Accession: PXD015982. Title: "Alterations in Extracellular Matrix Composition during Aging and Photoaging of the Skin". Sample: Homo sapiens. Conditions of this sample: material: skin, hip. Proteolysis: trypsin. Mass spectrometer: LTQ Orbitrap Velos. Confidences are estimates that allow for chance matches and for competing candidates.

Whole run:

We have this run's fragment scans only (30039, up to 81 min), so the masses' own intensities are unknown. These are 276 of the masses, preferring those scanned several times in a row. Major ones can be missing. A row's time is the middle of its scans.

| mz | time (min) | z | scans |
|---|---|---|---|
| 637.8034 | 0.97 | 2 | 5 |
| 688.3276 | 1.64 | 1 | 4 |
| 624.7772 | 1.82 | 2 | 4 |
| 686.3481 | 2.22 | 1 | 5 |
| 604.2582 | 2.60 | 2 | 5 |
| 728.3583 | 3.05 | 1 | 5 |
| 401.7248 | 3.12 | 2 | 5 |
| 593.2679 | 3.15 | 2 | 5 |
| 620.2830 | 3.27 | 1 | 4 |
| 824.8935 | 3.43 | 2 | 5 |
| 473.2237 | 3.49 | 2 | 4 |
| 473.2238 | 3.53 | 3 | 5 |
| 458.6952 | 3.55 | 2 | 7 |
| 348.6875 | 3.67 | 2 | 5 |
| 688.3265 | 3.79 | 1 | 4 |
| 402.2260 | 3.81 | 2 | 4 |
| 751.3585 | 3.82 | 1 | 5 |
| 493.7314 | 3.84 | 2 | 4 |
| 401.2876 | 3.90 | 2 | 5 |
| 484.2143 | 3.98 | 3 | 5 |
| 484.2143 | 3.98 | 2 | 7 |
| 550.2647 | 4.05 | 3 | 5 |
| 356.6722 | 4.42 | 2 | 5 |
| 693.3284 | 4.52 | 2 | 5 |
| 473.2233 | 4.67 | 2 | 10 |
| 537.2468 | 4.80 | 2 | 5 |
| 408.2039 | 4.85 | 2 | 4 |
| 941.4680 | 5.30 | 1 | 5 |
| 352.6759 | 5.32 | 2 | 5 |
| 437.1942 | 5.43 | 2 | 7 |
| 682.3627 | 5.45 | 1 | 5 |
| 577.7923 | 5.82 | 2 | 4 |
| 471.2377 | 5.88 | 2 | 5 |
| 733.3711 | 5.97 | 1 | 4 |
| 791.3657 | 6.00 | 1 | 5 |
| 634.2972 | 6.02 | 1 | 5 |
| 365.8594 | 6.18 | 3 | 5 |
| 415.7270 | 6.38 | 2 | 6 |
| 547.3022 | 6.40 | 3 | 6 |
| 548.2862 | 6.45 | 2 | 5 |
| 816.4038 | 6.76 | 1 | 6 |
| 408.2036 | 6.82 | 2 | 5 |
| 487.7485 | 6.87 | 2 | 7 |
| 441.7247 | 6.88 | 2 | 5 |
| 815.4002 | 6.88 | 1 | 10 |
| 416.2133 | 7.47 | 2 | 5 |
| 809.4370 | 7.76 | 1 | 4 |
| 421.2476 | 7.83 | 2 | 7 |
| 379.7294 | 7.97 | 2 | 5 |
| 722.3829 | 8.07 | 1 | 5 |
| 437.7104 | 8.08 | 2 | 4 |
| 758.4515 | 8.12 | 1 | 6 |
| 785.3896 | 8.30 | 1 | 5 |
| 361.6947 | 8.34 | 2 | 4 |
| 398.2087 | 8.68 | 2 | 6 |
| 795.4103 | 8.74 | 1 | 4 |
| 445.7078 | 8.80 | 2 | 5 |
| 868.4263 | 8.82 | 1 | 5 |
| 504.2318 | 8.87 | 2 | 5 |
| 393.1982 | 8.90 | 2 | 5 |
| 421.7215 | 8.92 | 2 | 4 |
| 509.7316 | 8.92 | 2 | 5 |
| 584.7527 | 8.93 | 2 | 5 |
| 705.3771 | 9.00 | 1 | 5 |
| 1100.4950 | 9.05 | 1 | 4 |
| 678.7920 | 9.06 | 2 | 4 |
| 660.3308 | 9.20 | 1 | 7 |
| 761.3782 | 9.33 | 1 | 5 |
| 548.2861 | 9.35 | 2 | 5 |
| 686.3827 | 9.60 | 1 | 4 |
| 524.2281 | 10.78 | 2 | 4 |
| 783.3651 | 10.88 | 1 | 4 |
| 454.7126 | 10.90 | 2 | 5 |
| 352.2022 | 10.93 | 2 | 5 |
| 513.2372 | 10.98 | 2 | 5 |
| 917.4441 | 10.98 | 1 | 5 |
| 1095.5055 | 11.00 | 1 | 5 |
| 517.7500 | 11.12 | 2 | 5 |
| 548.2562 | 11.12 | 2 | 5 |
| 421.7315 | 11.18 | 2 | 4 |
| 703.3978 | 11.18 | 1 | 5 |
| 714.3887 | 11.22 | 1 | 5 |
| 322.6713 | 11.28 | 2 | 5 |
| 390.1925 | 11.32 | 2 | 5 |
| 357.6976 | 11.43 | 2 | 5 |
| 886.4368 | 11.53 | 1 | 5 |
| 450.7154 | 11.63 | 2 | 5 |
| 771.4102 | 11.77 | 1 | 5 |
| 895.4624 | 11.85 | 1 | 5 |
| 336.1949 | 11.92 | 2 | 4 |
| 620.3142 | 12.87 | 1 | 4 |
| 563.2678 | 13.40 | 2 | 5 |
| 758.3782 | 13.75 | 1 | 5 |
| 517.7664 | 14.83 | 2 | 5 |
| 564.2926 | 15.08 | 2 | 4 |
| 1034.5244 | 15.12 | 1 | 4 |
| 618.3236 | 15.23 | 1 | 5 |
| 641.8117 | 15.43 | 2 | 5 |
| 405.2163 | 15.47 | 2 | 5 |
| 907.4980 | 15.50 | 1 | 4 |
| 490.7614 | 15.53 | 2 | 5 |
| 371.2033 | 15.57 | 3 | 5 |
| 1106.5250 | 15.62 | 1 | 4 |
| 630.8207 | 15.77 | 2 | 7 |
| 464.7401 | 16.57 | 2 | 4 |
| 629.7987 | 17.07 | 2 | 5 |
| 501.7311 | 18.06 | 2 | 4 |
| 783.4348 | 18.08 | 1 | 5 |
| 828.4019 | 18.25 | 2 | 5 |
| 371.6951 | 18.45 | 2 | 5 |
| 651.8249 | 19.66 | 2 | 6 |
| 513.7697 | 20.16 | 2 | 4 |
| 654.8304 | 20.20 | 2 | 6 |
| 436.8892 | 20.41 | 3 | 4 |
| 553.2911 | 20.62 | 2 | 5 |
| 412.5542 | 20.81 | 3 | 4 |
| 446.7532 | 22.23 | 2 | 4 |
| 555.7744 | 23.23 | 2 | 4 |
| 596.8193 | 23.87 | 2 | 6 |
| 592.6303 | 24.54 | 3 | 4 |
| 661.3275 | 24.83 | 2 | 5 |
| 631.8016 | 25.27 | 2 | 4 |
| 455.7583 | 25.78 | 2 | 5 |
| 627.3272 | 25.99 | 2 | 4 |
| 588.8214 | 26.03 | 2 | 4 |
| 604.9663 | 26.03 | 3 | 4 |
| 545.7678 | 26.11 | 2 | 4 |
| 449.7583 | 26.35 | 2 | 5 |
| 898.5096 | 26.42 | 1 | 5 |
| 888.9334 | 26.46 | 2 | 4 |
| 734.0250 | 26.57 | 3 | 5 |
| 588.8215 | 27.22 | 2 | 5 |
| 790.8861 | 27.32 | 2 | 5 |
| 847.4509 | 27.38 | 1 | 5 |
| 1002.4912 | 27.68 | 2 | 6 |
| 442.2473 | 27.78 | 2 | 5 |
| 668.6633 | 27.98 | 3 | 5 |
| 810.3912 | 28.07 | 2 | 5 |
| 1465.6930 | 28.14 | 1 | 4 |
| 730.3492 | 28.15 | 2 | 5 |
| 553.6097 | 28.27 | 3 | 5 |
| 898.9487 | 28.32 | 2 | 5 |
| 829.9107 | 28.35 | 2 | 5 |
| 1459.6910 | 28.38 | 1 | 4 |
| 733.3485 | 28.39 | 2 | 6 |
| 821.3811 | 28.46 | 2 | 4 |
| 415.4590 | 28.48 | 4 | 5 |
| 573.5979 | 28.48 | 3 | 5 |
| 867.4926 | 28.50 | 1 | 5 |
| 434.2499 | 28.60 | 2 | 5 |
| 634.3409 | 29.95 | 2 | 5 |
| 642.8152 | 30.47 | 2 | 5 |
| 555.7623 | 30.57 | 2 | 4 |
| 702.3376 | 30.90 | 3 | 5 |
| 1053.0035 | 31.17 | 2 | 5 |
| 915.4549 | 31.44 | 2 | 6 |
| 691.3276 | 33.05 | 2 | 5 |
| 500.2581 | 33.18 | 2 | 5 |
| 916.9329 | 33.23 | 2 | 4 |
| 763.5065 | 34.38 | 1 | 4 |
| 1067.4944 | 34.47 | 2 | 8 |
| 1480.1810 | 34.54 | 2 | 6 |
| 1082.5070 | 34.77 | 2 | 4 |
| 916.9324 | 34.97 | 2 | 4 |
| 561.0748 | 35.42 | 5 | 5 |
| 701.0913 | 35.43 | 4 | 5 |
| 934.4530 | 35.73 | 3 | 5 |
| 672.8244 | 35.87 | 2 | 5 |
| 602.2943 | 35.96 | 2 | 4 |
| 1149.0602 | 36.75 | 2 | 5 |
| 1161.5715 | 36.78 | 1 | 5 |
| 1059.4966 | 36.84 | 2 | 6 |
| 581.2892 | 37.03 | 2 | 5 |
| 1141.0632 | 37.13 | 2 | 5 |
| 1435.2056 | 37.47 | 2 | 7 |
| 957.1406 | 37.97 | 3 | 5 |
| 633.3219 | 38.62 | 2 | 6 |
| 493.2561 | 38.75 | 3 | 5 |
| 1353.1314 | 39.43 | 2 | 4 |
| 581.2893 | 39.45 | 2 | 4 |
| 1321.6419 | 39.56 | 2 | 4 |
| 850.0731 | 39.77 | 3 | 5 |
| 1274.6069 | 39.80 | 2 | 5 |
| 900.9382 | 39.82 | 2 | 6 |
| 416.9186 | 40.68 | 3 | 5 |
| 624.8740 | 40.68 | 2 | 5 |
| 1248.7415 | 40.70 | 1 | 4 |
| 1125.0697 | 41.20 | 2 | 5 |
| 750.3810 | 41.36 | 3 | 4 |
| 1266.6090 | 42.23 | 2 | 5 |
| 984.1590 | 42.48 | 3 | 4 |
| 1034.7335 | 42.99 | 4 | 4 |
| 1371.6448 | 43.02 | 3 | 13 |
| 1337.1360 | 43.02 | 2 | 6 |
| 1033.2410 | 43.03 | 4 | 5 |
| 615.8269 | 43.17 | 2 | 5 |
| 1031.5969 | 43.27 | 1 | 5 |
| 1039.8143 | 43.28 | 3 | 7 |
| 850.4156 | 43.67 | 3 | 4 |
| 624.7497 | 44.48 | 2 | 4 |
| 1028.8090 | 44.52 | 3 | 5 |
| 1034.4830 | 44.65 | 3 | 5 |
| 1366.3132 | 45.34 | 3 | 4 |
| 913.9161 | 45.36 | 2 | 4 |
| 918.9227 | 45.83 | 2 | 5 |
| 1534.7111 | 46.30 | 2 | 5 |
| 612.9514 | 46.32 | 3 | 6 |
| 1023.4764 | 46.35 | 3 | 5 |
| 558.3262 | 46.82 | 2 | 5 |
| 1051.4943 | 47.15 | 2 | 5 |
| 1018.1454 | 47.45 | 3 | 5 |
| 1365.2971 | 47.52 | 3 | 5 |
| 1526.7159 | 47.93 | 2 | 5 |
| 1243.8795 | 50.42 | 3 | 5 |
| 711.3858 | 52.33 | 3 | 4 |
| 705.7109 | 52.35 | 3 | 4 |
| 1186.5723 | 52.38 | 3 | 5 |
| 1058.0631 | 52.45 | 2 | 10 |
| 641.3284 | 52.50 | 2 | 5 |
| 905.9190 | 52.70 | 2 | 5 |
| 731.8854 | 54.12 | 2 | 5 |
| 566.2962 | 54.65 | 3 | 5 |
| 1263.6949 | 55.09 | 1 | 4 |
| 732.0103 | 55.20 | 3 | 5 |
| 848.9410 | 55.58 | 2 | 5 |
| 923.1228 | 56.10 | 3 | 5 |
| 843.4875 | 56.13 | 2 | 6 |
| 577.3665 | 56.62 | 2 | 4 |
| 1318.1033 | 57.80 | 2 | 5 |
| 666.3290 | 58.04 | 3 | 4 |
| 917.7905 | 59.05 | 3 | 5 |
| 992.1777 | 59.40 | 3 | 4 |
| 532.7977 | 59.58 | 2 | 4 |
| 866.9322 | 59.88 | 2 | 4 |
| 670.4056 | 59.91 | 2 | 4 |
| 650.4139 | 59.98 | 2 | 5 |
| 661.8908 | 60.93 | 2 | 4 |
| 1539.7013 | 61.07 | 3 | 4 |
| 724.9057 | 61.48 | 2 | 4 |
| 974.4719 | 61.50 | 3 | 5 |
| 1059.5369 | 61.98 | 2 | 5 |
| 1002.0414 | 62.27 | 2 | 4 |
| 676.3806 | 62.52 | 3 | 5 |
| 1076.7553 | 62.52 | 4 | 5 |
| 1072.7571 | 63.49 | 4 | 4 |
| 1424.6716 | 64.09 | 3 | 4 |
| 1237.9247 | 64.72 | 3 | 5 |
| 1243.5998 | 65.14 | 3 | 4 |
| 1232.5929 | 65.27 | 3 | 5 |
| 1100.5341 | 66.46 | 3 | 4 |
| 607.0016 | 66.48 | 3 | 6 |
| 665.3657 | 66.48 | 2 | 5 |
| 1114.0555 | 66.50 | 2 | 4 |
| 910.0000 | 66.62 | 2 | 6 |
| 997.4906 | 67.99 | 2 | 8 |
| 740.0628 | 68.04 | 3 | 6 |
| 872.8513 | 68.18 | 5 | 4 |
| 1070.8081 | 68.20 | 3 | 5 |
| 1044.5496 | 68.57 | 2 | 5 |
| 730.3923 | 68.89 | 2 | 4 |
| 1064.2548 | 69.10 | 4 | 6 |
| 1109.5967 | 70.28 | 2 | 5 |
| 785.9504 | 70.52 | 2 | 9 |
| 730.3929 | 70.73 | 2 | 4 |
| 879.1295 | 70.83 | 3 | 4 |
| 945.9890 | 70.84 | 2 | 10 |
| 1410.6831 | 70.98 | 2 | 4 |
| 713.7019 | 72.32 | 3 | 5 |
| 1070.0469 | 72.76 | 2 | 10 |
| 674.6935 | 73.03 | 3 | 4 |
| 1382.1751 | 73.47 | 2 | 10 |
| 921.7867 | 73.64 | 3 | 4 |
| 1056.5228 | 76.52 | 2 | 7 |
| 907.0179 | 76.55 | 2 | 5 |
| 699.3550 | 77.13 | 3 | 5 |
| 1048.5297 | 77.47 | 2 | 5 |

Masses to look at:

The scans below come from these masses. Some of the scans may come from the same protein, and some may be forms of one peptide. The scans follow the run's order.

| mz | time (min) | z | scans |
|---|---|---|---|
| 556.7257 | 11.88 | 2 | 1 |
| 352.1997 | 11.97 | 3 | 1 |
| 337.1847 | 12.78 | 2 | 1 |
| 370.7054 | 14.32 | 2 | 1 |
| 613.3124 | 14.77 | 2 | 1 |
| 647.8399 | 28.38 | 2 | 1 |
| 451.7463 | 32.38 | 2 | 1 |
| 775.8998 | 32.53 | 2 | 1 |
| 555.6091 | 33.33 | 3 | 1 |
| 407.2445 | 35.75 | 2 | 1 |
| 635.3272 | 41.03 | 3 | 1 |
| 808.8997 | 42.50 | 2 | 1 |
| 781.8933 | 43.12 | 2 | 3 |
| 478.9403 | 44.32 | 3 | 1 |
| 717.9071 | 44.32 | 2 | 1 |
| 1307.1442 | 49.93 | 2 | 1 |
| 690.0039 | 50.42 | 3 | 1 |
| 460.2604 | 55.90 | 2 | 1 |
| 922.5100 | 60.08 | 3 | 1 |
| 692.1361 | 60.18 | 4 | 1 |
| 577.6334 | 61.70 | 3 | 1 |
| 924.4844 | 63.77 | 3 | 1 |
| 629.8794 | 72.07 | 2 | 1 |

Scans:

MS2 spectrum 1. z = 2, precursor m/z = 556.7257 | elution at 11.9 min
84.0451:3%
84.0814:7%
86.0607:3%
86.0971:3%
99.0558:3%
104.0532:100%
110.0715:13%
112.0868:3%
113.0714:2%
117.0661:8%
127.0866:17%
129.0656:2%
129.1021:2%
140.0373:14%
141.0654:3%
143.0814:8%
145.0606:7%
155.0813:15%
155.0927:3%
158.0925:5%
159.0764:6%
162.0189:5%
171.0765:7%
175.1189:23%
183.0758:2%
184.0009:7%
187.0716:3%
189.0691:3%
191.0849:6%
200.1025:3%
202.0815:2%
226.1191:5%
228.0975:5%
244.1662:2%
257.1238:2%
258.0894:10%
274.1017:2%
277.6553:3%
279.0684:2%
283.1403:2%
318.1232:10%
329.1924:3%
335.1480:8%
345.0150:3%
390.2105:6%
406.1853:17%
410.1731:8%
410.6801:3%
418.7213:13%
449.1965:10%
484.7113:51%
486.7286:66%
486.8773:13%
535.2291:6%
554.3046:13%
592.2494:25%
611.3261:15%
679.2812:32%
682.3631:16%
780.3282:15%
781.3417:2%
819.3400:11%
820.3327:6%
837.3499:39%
Candidate sequences:
1. GSMGTSGEAC(+57.02)R	0.99
What each peak is:
84.0451,imm(E-H2O)
104.0532,imm(M)
112.0868,imm(R-NH3)
117.0661,a(2)
141.0654,int(GT-H2O)
145.0606,b(2)
158.0925,y(1)-NH3
159.0764,int(GT)
175.1189,y(1)
187.0716,int(GE)
189.0691,int(MG)
258.0894,b(3)-H2O
274.1017,int(SGE)
318.1232,y(2)-NH3
335.1480,y(2)
406.1853,y(3)
410.1731,y(8)-H2O++
535.2291,y(4)
592.2494,y(5)
679.2812,y(6)
780.3282,y(7)
819.3400,y(8)-H2O
837.3499,y(8)

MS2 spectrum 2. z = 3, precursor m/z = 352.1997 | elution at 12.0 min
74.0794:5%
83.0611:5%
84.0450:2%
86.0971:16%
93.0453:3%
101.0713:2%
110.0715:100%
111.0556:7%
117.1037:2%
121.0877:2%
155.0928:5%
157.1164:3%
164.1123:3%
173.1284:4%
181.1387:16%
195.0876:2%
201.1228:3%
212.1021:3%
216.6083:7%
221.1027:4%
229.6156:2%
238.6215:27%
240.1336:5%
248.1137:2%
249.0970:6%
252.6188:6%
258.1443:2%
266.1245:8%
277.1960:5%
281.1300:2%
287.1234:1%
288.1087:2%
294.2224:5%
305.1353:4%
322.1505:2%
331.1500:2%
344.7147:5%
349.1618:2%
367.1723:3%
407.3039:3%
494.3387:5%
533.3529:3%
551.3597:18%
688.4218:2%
Candidate sequences:
1. HQTHGSLLR(+6.02)	0.99
What each peak is:
84.0450,imm(Q-NH3)
86.0971,imm(L/I)
101.0713,imm(Q)
110.0715,imm(H)
164.1123,y(1)-NH3
173.1284,int(SL-CO)
181.1387,y(1)
195.0876,int(HG)
201.1228,int(SL)
240.1336,int(GSL-H2O)
248.1137,b(2)-H2O
249.0970,b(2)-NH3
252.6188,b(4)++
258.1443,int(GSL)
266.1245,b(2)
277.1960,y(2)-NH3
281.1300,b(5)++
294.2224,y(2)
344.7147,y(6)++
349.1618,b(3)-H2O
367.1723,b(3)
407.3039,y(3)
494.3387,y(4)
533.3529,y(5)-H2O
551.3597,y(5)
688.4218,y(6)

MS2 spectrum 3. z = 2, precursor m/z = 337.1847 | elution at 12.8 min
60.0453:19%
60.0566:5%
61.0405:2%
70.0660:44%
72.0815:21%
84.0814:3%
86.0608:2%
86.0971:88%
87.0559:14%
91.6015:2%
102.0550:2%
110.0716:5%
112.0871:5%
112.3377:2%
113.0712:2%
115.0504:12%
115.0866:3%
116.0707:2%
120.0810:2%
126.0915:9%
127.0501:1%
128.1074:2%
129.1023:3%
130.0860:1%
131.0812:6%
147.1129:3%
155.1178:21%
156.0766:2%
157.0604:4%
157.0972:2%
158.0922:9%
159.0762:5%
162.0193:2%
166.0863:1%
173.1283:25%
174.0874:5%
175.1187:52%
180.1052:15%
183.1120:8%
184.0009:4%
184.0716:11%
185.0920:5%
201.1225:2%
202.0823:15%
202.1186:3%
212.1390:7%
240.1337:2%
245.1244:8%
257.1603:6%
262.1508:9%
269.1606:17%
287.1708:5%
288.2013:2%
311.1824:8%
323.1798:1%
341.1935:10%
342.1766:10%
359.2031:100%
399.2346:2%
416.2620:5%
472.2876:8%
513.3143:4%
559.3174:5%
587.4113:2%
Candidate sequences:
1. GGSLPSR	0.99
What each peak is:
60.0453,imm(S)
70.0660,imm(P)
86.0971,imm(L/I)
87.0559,a(2)
112.0871,imm(R-NH3)
115.0504,b(2)
157.0972,int(PS-CO)
158.0922,y(1)-NH3
173.1283,int(SL-CO)
174.0874,a(3)
175.1187,y(1)
183.1120,int(SL-H2O)
184.0716,b(3)-H2O
185.0920,int(PS)
201.1225,int(SL)
202.0823,b(3)
245.1244,y(2)-NH3
262.1508,y(2)
341.1935,y(3)-H2O
342.1766,y(3)-NH3
359.2031,y(3)
472.2876,y(4)
559.3174,y(5)

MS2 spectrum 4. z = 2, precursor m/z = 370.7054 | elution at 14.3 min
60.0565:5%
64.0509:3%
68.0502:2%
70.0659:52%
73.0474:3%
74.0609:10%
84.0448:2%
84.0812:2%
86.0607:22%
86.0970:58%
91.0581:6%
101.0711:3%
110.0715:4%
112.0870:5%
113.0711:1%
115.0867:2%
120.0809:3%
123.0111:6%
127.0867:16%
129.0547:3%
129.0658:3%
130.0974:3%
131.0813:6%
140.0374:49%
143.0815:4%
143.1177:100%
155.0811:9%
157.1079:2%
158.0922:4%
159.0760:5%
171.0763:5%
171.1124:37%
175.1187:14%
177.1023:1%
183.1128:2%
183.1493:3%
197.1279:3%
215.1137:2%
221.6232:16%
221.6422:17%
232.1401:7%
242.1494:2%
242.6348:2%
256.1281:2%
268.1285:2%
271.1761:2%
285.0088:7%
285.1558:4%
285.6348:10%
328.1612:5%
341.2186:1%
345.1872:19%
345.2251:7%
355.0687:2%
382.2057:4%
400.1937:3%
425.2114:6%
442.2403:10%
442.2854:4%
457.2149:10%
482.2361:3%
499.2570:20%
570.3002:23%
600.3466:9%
Candidate sequences:
1. GLAGPP(+15.99)GR	0.75
2. something else	0.25
What each peak is:
70.0659,imm(P)
86.0970,imm(L/I)
101.0711,int(AG-CO)
112.0870,imm(R-NH3)
127.0867,int(GP-CO)
129.0658,int(AG)
143.0815,int(P(+15.99)G-CO)
143.1177,a(2)
155.0811,int(GP)
157.1079,y(1)-H2O
158.0922,y(1)-NH3
171.0763,int(P(+15.99)G)
171.1124,b(2)
175.1187,y(1)
215.1137,y(2)-NH3
221.6232,y(4)++
232.1401,y(2)
242.1494,b(3)
268.1285,int(GPP(+15.99))
328.1612,y(3)-NH3
345.1872,y(3)
425.2114,y(4)-NH3
442.2403,y(4)
482.2361,y(5)-NH3
499.2570,y(5)
570.3002,y(6)

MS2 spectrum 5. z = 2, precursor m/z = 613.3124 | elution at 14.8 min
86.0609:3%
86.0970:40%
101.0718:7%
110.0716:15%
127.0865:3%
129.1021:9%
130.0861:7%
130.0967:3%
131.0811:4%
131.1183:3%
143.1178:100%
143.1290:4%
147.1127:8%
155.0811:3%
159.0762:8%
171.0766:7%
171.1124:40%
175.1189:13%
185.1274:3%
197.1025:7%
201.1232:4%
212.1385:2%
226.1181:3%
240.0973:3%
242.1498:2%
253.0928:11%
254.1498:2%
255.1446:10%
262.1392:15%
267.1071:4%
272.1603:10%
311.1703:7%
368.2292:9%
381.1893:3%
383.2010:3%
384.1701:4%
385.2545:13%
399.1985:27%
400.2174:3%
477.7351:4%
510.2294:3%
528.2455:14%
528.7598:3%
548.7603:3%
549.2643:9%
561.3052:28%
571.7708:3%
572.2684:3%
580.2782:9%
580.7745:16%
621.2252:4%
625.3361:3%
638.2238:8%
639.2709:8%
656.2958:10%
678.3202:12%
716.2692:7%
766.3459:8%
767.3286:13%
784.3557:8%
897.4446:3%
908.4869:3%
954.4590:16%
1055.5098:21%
Candidate sequences:
1. AVTGLQQEHDK	0.99
What each peak is:
86.0970,imm(L/I)
101.0718,imm(Q)
110.0716,imm(H)
129.1021,y(1)-H2O
130.0861,y(1)-NH3
131.0811,int(TG-CO)
143.1178,a(2)
147.1127,y(1)
159.0762,int(TG)
171.1124,b(2)
201.1232,int(VT)
242.1498,int(LQ)
253.0928,int(HD)
254.1498,b(3)-H2O
262.1392,y(2)
267.1071,int(EH)
272.1603,b(3)
311.1703,b(4)-H2O
381.1893,y(3)-H2O
384.1701,y(6)-NH3++
399.1985,y(3)
400.2174,int(TGLQ)
477.7351,y(8)++
510.2294,y(4)-H2O
528.2455,y(4)
639.2709,y(5)-NH3
656.2958,y(5)
766.3459,y(6)-H2O
767.3286,y(6)-NH3
784.3557,y(6)
897.4446,y(7)
954.4590,y(8)
1055.5098,y(9)

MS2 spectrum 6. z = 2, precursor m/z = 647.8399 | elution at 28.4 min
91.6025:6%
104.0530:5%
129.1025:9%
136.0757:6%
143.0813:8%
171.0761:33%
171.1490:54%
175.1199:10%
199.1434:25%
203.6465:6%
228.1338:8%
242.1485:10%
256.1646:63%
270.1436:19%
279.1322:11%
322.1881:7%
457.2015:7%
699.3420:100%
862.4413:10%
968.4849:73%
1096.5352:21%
Candidate sequences:
1. VVGAP(+15.99)GVPGAP(+15.99)GER	0.25
2. VVGAP(+15.99)GVP(+15.99)GAPGER	0.15
3. something else	0.60
The site of the modification is ambiguous.
What each peak is (first sequence):
143.0813,int(P(+15.99)G-CO)
171.0761,int(P(+15.99)G)
171.1490,a(2)
175.1199,y(1)
199.1434,b(2)
228.1338,int(VGA)
256.1646,b(3)
270.1436,int(P(+15.99)GV)
457.2015,y(4)-NH3
699.3420,y(7)
968.4849,y(10)
1096.5352,y(12)

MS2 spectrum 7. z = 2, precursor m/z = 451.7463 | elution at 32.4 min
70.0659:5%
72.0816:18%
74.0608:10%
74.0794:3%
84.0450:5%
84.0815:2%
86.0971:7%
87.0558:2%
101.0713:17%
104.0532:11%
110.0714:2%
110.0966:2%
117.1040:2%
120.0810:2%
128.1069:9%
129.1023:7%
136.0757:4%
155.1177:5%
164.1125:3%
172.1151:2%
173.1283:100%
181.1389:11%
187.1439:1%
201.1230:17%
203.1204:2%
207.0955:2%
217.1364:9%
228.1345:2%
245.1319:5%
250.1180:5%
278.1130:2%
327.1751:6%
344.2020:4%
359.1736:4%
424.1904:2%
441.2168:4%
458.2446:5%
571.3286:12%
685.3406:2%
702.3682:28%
Candidate sequences:
1. TIC(+57.02)IAYR(+6.02)	0.25
2. something else	0.75
What each peak is:
74.0608,a(1)
86.0971,imm(L/I)
136.0757,imm(Y)
164.1125,y(1)-NH3
181.1389,y(1)
187.1439,a(2)
327.1751,y(2)-NH3
344.2020,y(2)

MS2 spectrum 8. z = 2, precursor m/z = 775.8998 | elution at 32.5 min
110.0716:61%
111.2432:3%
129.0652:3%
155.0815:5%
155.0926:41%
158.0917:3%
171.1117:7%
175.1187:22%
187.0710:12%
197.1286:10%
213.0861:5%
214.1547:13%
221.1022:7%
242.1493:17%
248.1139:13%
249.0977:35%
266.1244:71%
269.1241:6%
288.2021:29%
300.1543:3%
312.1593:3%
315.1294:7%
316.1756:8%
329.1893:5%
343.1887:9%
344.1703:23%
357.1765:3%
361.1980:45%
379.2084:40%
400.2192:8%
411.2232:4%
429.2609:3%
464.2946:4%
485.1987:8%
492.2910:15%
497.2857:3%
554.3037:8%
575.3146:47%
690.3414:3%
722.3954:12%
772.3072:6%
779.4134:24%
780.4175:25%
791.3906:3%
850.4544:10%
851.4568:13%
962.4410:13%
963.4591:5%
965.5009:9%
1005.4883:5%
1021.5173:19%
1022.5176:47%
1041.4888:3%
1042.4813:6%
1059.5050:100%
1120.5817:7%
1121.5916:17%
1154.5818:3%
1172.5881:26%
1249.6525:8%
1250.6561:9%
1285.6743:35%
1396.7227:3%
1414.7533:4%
Candidate sequences:
1. HQILPGNTDSAEIR	0.99
What each peak is:
110.0716,imm(H)
155.0815,int(PG)
158.0917,y(1)-NH3
175.1187,y(1)
214.1547,int(QI-CO)
242.1493,int(QI)
248.1139,b(2)-H2O
249.0977,b(2)-NH3
266.1244,b(2)
269.1241,int(PGN)
288.2021,y(2)
361.1980,b(3)-H2O
379.2084,b(3)
400.2192,y(3)-NH3
464.2946,a(4)
485.1987,int(PGNTD)
492.2910,b(4)
575.3146,y(5)
690.3414,y(6)
791.3906,y(7)
1041.4888,y(10)-H2O
1042.4813,y(10)-NH3
1059.5050,y(10)
1154.5818,y(11)-H2O
1172.5881,y(11)
1285.6743,y(12)
Likely co-fragmented peptide: GEIGAVGNAGPAGPAGPR (2+), giving b(2) 187.0710, b(3) 300.1543, b(4) 357.1765, y(5) 497.2857, y(6) 554.3037, y(8) 722.3954, y(9) 779.4134, y(10) 850.4544, y(12) 1021.5173, y(13) 1120.5817

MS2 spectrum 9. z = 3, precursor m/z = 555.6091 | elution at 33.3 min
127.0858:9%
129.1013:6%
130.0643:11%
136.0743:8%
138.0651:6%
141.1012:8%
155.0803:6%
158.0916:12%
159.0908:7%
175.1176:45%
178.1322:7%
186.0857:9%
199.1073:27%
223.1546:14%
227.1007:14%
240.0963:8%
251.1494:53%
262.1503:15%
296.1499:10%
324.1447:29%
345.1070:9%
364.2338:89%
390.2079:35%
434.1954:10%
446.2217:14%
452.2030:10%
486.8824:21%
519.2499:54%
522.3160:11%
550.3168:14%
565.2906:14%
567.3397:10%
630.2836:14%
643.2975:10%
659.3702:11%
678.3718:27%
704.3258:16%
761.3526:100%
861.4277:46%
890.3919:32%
Candidate sequences:
1. LLHWQPEGGQEQSR	0.98
What each peak is:
158.0916,y(1)-NH3
159.0908,imm(W)
175.1176,y(1)
186.0857,int(GQ)
199.1073,int(PE-CO)
223.1546,int(LH-CO)
227.1007,int(PE)
251.1494,int(LH)
262.1503,y(2)
296.1499,int(HW-CO)
324.1447,int(HW)
364.2338,b(3)
390.2079,y(3)
452.2030,int(HWQ)
519.2499,y(4)
522.3160,a(4)
550.3168,b(4)
565.2906,int(LHWQ)
630.2836,y(5)-NH3
678.3718,b(5)
704.3258,y(6)
761.3526,y(7)
890.3919,y(8)

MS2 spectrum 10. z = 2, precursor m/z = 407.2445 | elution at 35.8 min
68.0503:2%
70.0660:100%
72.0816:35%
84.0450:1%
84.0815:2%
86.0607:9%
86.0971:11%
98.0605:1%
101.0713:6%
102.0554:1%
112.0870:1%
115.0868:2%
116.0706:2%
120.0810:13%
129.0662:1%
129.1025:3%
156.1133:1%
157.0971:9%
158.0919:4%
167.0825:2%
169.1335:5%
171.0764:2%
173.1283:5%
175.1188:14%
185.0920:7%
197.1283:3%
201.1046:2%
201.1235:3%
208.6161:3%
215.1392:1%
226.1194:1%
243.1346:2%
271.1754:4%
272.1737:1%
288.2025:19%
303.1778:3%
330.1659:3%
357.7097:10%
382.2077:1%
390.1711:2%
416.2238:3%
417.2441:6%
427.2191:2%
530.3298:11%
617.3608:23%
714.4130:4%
Candidate sequences:
1. VPSIELR	0.99
What each peak is:
70.0660,imm(P)
72.0816,imm(V)
84.0450,imm(E-H2O)
86.0971,imm(L/I)
102.0554,imm(E)
112.0870,imm(R-NH3)
157.0971,int(PS-CO)
158.0919,y(1)-NH3
167.0825,int(PS-H2O)
169.1335,a(2)
173.1283,int(SI-CO)
175.1188,y(1)
185.0920,int(PS)
197.1283,b(2)
201.1235,int(SI)
215.1392,int(IE-CO)
243.1346,int(IE)
271.1754,y(2)-NH3
288.2025,y(2)
330.1659,int(SIE)
357.7097,y(6)++
417.2441,y(3)
427.2191,int(PSIE)
530.3298,y(4)
617.3608,y(5)
714.4130,y(6)

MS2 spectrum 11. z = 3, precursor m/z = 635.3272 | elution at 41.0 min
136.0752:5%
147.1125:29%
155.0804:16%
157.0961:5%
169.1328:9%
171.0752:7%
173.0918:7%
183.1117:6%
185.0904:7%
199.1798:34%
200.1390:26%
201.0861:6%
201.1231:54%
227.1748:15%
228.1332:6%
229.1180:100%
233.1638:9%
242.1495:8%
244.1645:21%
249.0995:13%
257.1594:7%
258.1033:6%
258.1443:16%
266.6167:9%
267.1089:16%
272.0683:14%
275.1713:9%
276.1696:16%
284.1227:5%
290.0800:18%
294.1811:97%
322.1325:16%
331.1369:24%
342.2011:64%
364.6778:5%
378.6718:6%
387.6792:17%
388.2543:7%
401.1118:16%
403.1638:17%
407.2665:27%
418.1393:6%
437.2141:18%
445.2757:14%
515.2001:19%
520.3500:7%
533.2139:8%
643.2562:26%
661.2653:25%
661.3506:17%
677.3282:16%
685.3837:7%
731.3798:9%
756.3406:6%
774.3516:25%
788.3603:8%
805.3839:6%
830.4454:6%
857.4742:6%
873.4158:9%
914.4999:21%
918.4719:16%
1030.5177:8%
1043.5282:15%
Candidate sequences:
1. EHEHQLVLLQC(+57.02)EIQK	0.99
What each peak is:
147.1125,y(1)
249.0995,b(2)-H2O
257.1594,y(2)-H2O
258.1033,b(4)-H2O++
258.1443,y(2)-NH3
267.1089,b(2)
275.1713,y(2)
322.1325,b(5)-H2O++
331.1369,b(5)++
378.6718,b(6)-H2O++
387.6792,b(6)++
388.2543,y(3)
403.1638,int(C(+57.02)EI)
418.1393,int(QC(+57.02)E)
437.2141,b(7)++
515.2001,b(4)-H2O
533.2139,b(4)
643.2562,b(5)-H2O
661.2653,b(5)
677.3282,y(5)
756.3406,b(6)-H2O
774.3516,b(6)
788.3603,y(6)-NH3
805.3839,y(6)
873.4158,b(7)
918.4719,y(7)

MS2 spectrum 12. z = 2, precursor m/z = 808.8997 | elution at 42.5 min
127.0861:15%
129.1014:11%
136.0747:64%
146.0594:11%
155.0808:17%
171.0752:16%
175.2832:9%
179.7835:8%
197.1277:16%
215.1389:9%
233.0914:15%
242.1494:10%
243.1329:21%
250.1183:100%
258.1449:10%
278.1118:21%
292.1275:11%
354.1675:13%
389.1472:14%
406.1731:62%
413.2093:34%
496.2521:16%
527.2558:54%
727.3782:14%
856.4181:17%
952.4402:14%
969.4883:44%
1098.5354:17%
Candidate sequences:
1. NYQLELESLNHEK	0.99
What each peak is:
129.1014,y(1)-H2O
136.0747,imm(Y)
215.1389,int(LE-CO)
242.1494,int(QL)
243.1329,int(LE)
250.1183,a(2)
258.1449,y(2)-H2O
278.1118,b(2)
292.1275,int(YQ)
389.1472,b(3)-NH3
406.1731,b(3)
413.2093,y(3)
527.2558,y(4)
727.3782,y(6)
856.4181,y(7)
969.4883,y(8)
1098.5354,y(9)

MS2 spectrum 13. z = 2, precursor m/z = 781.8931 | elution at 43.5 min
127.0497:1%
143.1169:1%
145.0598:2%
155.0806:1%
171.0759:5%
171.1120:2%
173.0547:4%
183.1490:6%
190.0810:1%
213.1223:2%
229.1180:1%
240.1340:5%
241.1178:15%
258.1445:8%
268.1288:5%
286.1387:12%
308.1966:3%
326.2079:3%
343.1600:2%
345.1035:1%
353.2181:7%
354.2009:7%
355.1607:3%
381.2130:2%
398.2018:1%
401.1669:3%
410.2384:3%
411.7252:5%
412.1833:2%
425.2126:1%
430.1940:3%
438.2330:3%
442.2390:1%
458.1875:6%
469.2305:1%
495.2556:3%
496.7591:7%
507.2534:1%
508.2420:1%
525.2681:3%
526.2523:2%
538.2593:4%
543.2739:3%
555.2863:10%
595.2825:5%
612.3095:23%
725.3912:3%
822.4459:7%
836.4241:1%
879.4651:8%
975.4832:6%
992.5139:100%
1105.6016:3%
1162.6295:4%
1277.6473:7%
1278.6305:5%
Candidate sequences: no confident match

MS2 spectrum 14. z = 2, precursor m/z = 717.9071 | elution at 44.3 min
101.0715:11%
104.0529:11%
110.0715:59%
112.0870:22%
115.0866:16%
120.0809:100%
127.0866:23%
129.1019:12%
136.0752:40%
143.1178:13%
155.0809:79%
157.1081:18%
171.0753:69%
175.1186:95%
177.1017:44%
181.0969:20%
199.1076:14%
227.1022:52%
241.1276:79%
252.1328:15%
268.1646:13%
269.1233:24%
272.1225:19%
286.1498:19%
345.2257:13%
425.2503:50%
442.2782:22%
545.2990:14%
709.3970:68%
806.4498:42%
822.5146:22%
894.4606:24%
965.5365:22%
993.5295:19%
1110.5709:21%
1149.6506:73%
Candidate sequences:
1. REPETPLAVPGLR	0.99
What each peak is:
112.0870,imm(R-NH3)
157.1081,y(1)-H2O
175.1186,y(1)
268.1646,int(AVP)
269.1233,b(2)-NH3
286.1498,b(2)
345.2257,y(3)
425.2503,y(4)-NH3
442.2782,y(4)
709.3970,precursor-NH3++
822.5146,y(8)
894.4606,b(8)
965.5365,a(9)
993.5295,b(9)
1149.6506,y(11)

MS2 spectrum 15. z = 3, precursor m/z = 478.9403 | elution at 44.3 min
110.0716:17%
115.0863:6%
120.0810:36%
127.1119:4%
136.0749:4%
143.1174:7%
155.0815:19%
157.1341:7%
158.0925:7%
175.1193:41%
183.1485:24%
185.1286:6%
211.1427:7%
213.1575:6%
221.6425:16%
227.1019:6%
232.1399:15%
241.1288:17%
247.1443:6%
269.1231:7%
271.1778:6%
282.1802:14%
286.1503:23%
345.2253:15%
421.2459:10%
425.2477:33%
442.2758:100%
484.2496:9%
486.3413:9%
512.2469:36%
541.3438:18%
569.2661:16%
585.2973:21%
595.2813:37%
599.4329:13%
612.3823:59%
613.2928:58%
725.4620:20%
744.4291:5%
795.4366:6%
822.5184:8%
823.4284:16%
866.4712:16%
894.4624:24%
Same neutral mass as scan 14, in a different charge state and at about the same time. Recurring here: scan 14's b(2), b(8), y(1), y(3), y(4) and y(8).
Candidate sequences:
1. REPETPLAVPGLR	0.99
What each peak is:
155.0815,int(PG)
157.1341,int(LA-CO)
158.0925,y(1)-NH3
175.1193,y(1)
183.1485,int(PL-CO)
185.1286,int(LA)
211.1427,int(PL)
221.6425,y(4)++
227.1019,int(EP)
269.1231,b(2)-NH3
271.1778,y(5)++
282.1802,int(PLA)
286.1503,b(2)
345.2253,y(3)
425.2477,y(4)-NH3
442.2758,y(4)
484.2496,a(4)
512.2469,b(4)
541.3438,y(5)
585.2973,a(5)
595.2813,b(5)-H2O
612.3823,y(6)
613.2928,b(5)
725.4620,y(7)
795.4366,a(7)
822.5184,y(8)
823.4284,b(7)
866.4712,a(8)
894.4624,b(8)

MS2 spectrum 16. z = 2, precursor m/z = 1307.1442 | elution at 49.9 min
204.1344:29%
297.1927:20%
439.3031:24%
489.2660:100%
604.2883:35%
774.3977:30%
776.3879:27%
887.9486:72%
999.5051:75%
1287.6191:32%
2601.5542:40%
Candidate sequences:
1. GPSGLP(+15.99)GSP(+15.99)GPP(+15.99)GPP(+15.99)GIQGPAGLDGLDGK	0.25
2. something else	0.75
What each peak is:
204.1344,y(2)
489.2660,y(5)
604.2883,y(6)
774.3977,y(8)
887.9486,y(19)++
999.5051,y(11)

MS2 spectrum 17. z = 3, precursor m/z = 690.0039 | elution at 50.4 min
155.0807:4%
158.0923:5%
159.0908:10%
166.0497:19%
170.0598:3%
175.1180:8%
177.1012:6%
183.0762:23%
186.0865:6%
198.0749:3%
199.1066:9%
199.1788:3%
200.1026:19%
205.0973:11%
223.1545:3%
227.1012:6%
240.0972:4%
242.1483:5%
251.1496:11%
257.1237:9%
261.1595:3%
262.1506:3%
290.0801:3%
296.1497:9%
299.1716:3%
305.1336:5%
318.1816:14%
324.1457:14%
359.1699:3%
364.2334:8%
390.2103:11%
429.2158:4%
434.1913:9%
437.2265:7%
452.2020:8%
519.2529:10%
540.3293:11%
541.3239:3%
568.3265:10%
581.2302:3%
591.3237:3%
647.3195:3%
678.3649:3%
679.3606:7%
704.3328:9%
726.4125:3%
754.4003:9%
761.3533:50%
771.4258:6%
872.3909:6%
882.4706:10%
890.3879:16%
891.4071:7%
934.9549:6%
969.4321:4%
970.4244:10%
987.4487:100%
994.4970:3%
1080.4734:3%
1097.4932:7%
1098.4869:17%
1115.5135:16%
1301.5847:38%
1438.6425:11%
Against scan 9, this peptide measures about 403.18 Da heavier. Recurring here: that scan's y(1), y(2), y(3), y(4), y(6), y(7) and y(8).
Candidate sequences:
1. AQGFLLHWQPEGGQEQSR	0.99
What each peak is:
158.0923,y(1)-NH3
159.0908,imm(W)
175.1180,y(1)
177.1012,int(GF-CO)
183.0762,b(2)-NH3
186.0865,int(QG)
199.1066,int(PE-CO)
200.1026,b(2)
205.0973,int(GF)
223.1545,int(LH-CO)
227.1012,int(PE)
240.0972,b(3)-NH3
251.1496,int(LH)
257.1237,b(3)
261.1595,int(FL)
262.1506,y(2)
296.1497,int(HW-CO)
318.1816,int(GFL)
324.1457,int(HW)
364.2334,int(LLH)
390.2103,y(3)
437.2265,int(LHW)
452.2020,int(HWQ)
519.2529,y(4)
704.3328,y(6)
761.3533,y(7)
872.3909,y(8)-H2O
890.3879,y(8)
934.9549,y(16)++
969.4321,y(9)-H2O
970.4244,y(9)-NH3
987.4487,y(9)
1097.4932,y(10)-H2O
1098.4869,y(10)-NH3
1115.5135,y(10)
1301.5847,y(11)
1438.6425,y(12)

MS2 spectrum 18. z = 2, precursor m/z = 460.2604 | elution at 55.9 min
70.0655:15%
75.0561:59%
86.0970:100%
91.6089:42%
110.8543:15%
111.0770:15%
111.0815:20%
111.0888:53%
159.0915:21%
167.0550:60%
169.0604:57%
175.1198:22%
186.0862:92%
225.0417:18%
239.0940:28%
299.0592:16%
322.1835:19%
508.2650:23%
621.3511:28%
Candidate sequences:
1. GQILWFR	0.99
What each peak is:
86.0970,imm(L/I)
159.0915,imm(W)
169.0604,b(2)-NH3
175.1198,y(1)
186.0862,b(2)
322.1835,y(2)
508.2650,y(3)
621.3511,y(4)

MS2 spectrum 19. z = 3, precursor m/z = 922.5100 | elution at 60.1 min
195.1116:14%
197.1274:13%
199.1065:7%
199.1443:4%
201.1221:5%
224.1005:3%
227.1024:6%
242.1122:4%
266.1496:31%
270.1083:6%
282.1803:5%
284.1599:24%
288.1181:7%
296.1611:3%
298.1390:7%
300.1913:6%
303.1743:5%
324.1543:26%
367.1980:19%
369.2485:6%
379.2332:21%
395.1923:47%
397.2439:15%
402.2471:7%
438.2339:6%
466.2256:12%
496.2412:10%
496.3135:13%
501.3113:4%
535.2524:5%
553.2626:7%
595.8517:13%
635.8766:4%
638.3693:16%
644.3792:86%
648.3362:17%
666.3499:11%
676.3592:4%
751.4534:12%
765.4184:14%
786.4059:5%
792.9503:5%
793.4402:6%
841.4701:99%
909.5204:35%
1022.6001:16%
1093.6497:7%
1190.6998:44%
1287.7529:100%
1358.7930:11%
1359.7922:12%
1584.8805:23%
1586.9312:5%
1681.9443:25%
Candidate sequences:
1. EGTPVSIVVTTPPEAPPALGTLHVVQR	0.99
What each peak is:
195.1116,int(PP)
197.1274,int(PV)
199.1065,int(TP)
199.1443,int(VV)
201.1221,int(SI)
227.1024,int(PE)
266.1496,int(APP)
270.1083,b(3)-H2O
282.1803,int(PAL)
284.1599,int(PVS)
288.1181,b(3)
296.1611,int(TPP)
298.1390,int(PEA)
300.1913,int(VSI)
303.1743,y(2)
324.1543,int(PPE)
379.2332,int(PPAL)
395.1923,int(PPEA)
397.2439,int(PVSI)
402.2471,y(3)
466.2256,b(5)-H2O
496.3135,int(PVSIV)
501.3113,y(4)
553.2626,b(6)-H2O
595.8517,y(11)++
635.8766,y(12)-NH3++
638.3693,y(5)
644.3792,y(12)++
666.3499,b(7)-H2O
751.4534,y(6)
765.4184,b(8)-H2O
792.9503,y(15)++
841.4701,y(16)++
909.5204,y(8)
1022.6001,y(9)
1093.6497,y(10)
1190.6998,y(11)
1287.7529,y(12)
1358.7930,y(13)
1359.7922,y(13) isotope
1584.8805,y(15)
1681.9443,y(16)

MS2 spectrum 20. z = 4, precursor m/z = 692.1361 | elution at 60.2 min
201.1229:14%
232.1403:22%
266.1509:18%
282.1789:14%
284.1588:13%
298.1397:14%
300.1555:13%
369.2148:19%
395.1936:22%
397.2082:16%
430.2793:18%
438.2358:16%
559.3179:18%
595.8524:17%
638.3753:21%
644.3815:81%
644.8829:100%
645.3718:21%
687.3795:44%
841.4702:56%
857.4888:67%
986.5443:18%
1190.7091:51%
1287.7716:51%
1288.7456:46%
The same neutral mass as scan 19, at another charge and at about the same time. Shared peaks include that scan's y(5), y(11), y(11)++, y(12), y(12)++ and y(16)++.
Candidate sequences:
1. EGTPVSIVVTTPPEAPPALGTLHVVQR	0.60
2. something else	0.40
What each peak is:
266.1509,int(APP)
284.1588,int(PVS)
298.1397,int(PEA)
300.1555,int(TTP)
395.1936,int(PPEA)
397.2082,int(TTPP)
595.8524,y(11)++
638.3753,y(5)
644.3815,y(12)++
644.8829,y(12)++ isotope
841.4702,y(16)++
1190.7091,y(11)
1287.7716,y(12)

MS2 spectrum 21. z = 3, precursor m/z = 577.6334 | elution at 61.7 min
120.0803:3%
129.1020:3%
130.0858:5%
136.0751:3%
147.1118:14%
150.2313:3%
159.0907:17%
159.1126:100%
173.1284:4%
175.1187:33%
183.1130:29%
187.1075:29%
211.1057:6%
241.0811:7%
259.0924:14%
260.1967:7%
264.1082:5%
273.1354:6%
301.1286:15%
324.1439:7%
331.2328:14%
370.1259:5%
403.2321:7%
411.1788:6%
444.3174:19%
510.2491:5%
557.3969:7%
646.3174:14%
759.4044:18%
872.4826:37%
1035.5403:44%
Candidate sequences:
1. SVVSWHYLINEIDR	0.99
What each peak is:
136.0751,imm(Y)
159.0907,imm(W)
159.1126,a(2)
175.1187,y(1)
187.1075,b(2)
273.1354,int(HY-CO)
301.1286,int(HY)
324.1439,int(WH)
403.2321,y(3)
411.1788,int(SWH)
510.2491,int(VSWH)
646.3174,y(5)
759.4044,y(6)
872.4826,y(7)
1035.5403,y(8)

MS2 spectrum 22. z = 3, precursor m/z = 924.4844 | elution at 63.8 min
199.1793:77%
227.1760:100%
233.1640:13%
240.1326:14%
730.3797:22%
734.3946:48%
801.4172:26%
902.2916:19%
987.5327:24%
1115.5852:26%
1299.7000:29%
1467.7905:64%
Candidate sequences:
1. LLLFSDGNSQGATPAAIEK(+57.02)AVQEAQR	0.40
2. something else	0.60
What each peak is:
199.1793,a(2)
227.1760,b(2)
240.1326,int(PAA)
730.3797,y(6)
734.3946,y(13)++
801.4172,y(7)
1115.5852,y(9)
1299.7000,y(11)
1467.7905,y(13)

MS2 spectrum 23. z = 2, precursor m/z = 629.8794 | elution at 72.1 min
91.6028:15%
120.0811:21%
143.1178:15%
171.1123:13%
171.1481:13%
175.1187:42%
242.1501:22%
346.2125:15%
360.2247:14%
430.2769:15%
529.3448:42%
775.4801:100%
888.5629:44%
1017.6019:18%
Candidate sequences:
1. AGIEIFVVVVGR	0.99
What each peak is:
120.0811,imm(F)
143.1178,int(GI-CO)
171.1123,int(GI)
175.1187,y(1)
242.1501,b(3)
346.2125,int(FVV)
360.2247,int(IFV)
430.2769,y(4)
529.3448,y(5)
775.4801,y(7)
888.5629,y(8)
1017.6019,y(9)

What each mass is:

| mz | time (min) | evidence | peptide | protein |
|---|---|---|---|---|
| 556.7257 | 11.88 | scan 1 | GSMGTSGEAC(+57.02)R | HSPG2 |
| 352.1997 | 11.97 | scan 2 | HQTHGSLLR(+6.02) | HSPG2 |
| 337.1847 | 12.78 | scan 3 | GGSLPSR | HSPG2 |
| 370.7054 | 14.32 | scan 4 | GLAGPP(+15.99)GR (uncertain) | COL7A1, if the peptide is right |
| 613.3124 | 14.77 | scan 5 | AVTGLQQEHDK | DST |
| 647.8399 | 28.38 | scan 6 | VVGAP(+15.99)GVPGAP(+15.99)GER (only a guess) | COL7A1, if the peptide is right |
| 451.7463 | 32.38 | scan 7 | TIC(+57.02)IAYR(+6.02) (only a guess) | ATP2B4 (or a close relative), if the peptide is right |
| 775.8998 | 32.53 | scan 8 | HQILPGNTDSAEIR | COL7A1 |
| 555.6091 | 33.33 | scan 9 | LLHWQPEGGQEQSR | COL7A1 |
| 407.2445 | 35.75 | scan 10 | VPSIELR | COL7A1 (or a close relative) |
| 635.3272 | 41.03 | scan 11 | EHEHQLVLLQC(+57.02)EIQK | DST |
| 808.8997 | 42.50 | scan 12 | NYQLELESLNHEK | DST |
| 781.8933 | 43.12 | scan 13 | unknown | - |
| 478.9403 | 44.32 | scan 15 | REPETPLAVPGLR | COL7A1 |
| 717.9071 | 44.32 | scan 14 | REPETPLAVPGLR | COL7A1 |
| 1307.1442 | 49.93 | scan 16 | GPSGLP(+15.99)GSP(+15.99)GPP(+15.99)GPP(+15.99)GIQGPAGLDGLDGK (only a guess) | COL16A1, if the peptide is right |
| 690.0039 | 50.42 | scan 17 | AQGFLLHWQPEGGQEQSR | COL7A1 |
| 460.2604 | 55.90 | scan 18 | GQILWFR | ATP2B4 (or a close relative) |
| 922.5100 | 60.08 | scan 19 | EGTPVSIVVTTPPEAPPALGTLHVVQR | COL7A1 |
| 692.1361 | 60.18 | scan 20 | EGTPVSIVVTTPPEAPPALGTLHVVQR (uncertain) | COL7A1, if the peptide is right |
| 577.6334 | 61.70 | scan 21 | SVVSWHYLINEIDR | DST (or a close relative) |
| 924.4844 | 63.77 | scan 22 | LLLFSDGNSQGATPAAIEK(+57.02)AVQEAQR (only a guess) | COL6A1, if the peptide is right |
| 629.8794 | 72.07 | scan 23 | AGIEIFVVVVGR | COL6A1 |

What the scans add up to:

- Scans 1, 2 and 3: 3 peptides of Basement membrane-specific heparan sulfate proteoglycan core protein (HSPG2, P98160). These scans cover residues 883-893, 2196-2204 and 2571-2577 of its 4391 residues.
- Scans 5, 11, 12 and 21: 4 peptides of Isoform 3 of Dystonin (DST, Q03001-3). These scans cover residues 649-662, 1348-1358, 1468-1480 and 1855-1869 of its 2649 residues. 1 of the peptides could also come from a close relative.
- Scans 8, 9, 10, 14, 15, 17 and 19: 6 peptides of Collagen alpha-1(VII) chain (COL7A1, Q02388). These scans cover residues 593-605, 819-832, 852-878, 893-910 and 957-963 of its 2944 residues. 1 of the peptides could also come from a close relative. Scans 4, 6 and 20 may belong here too.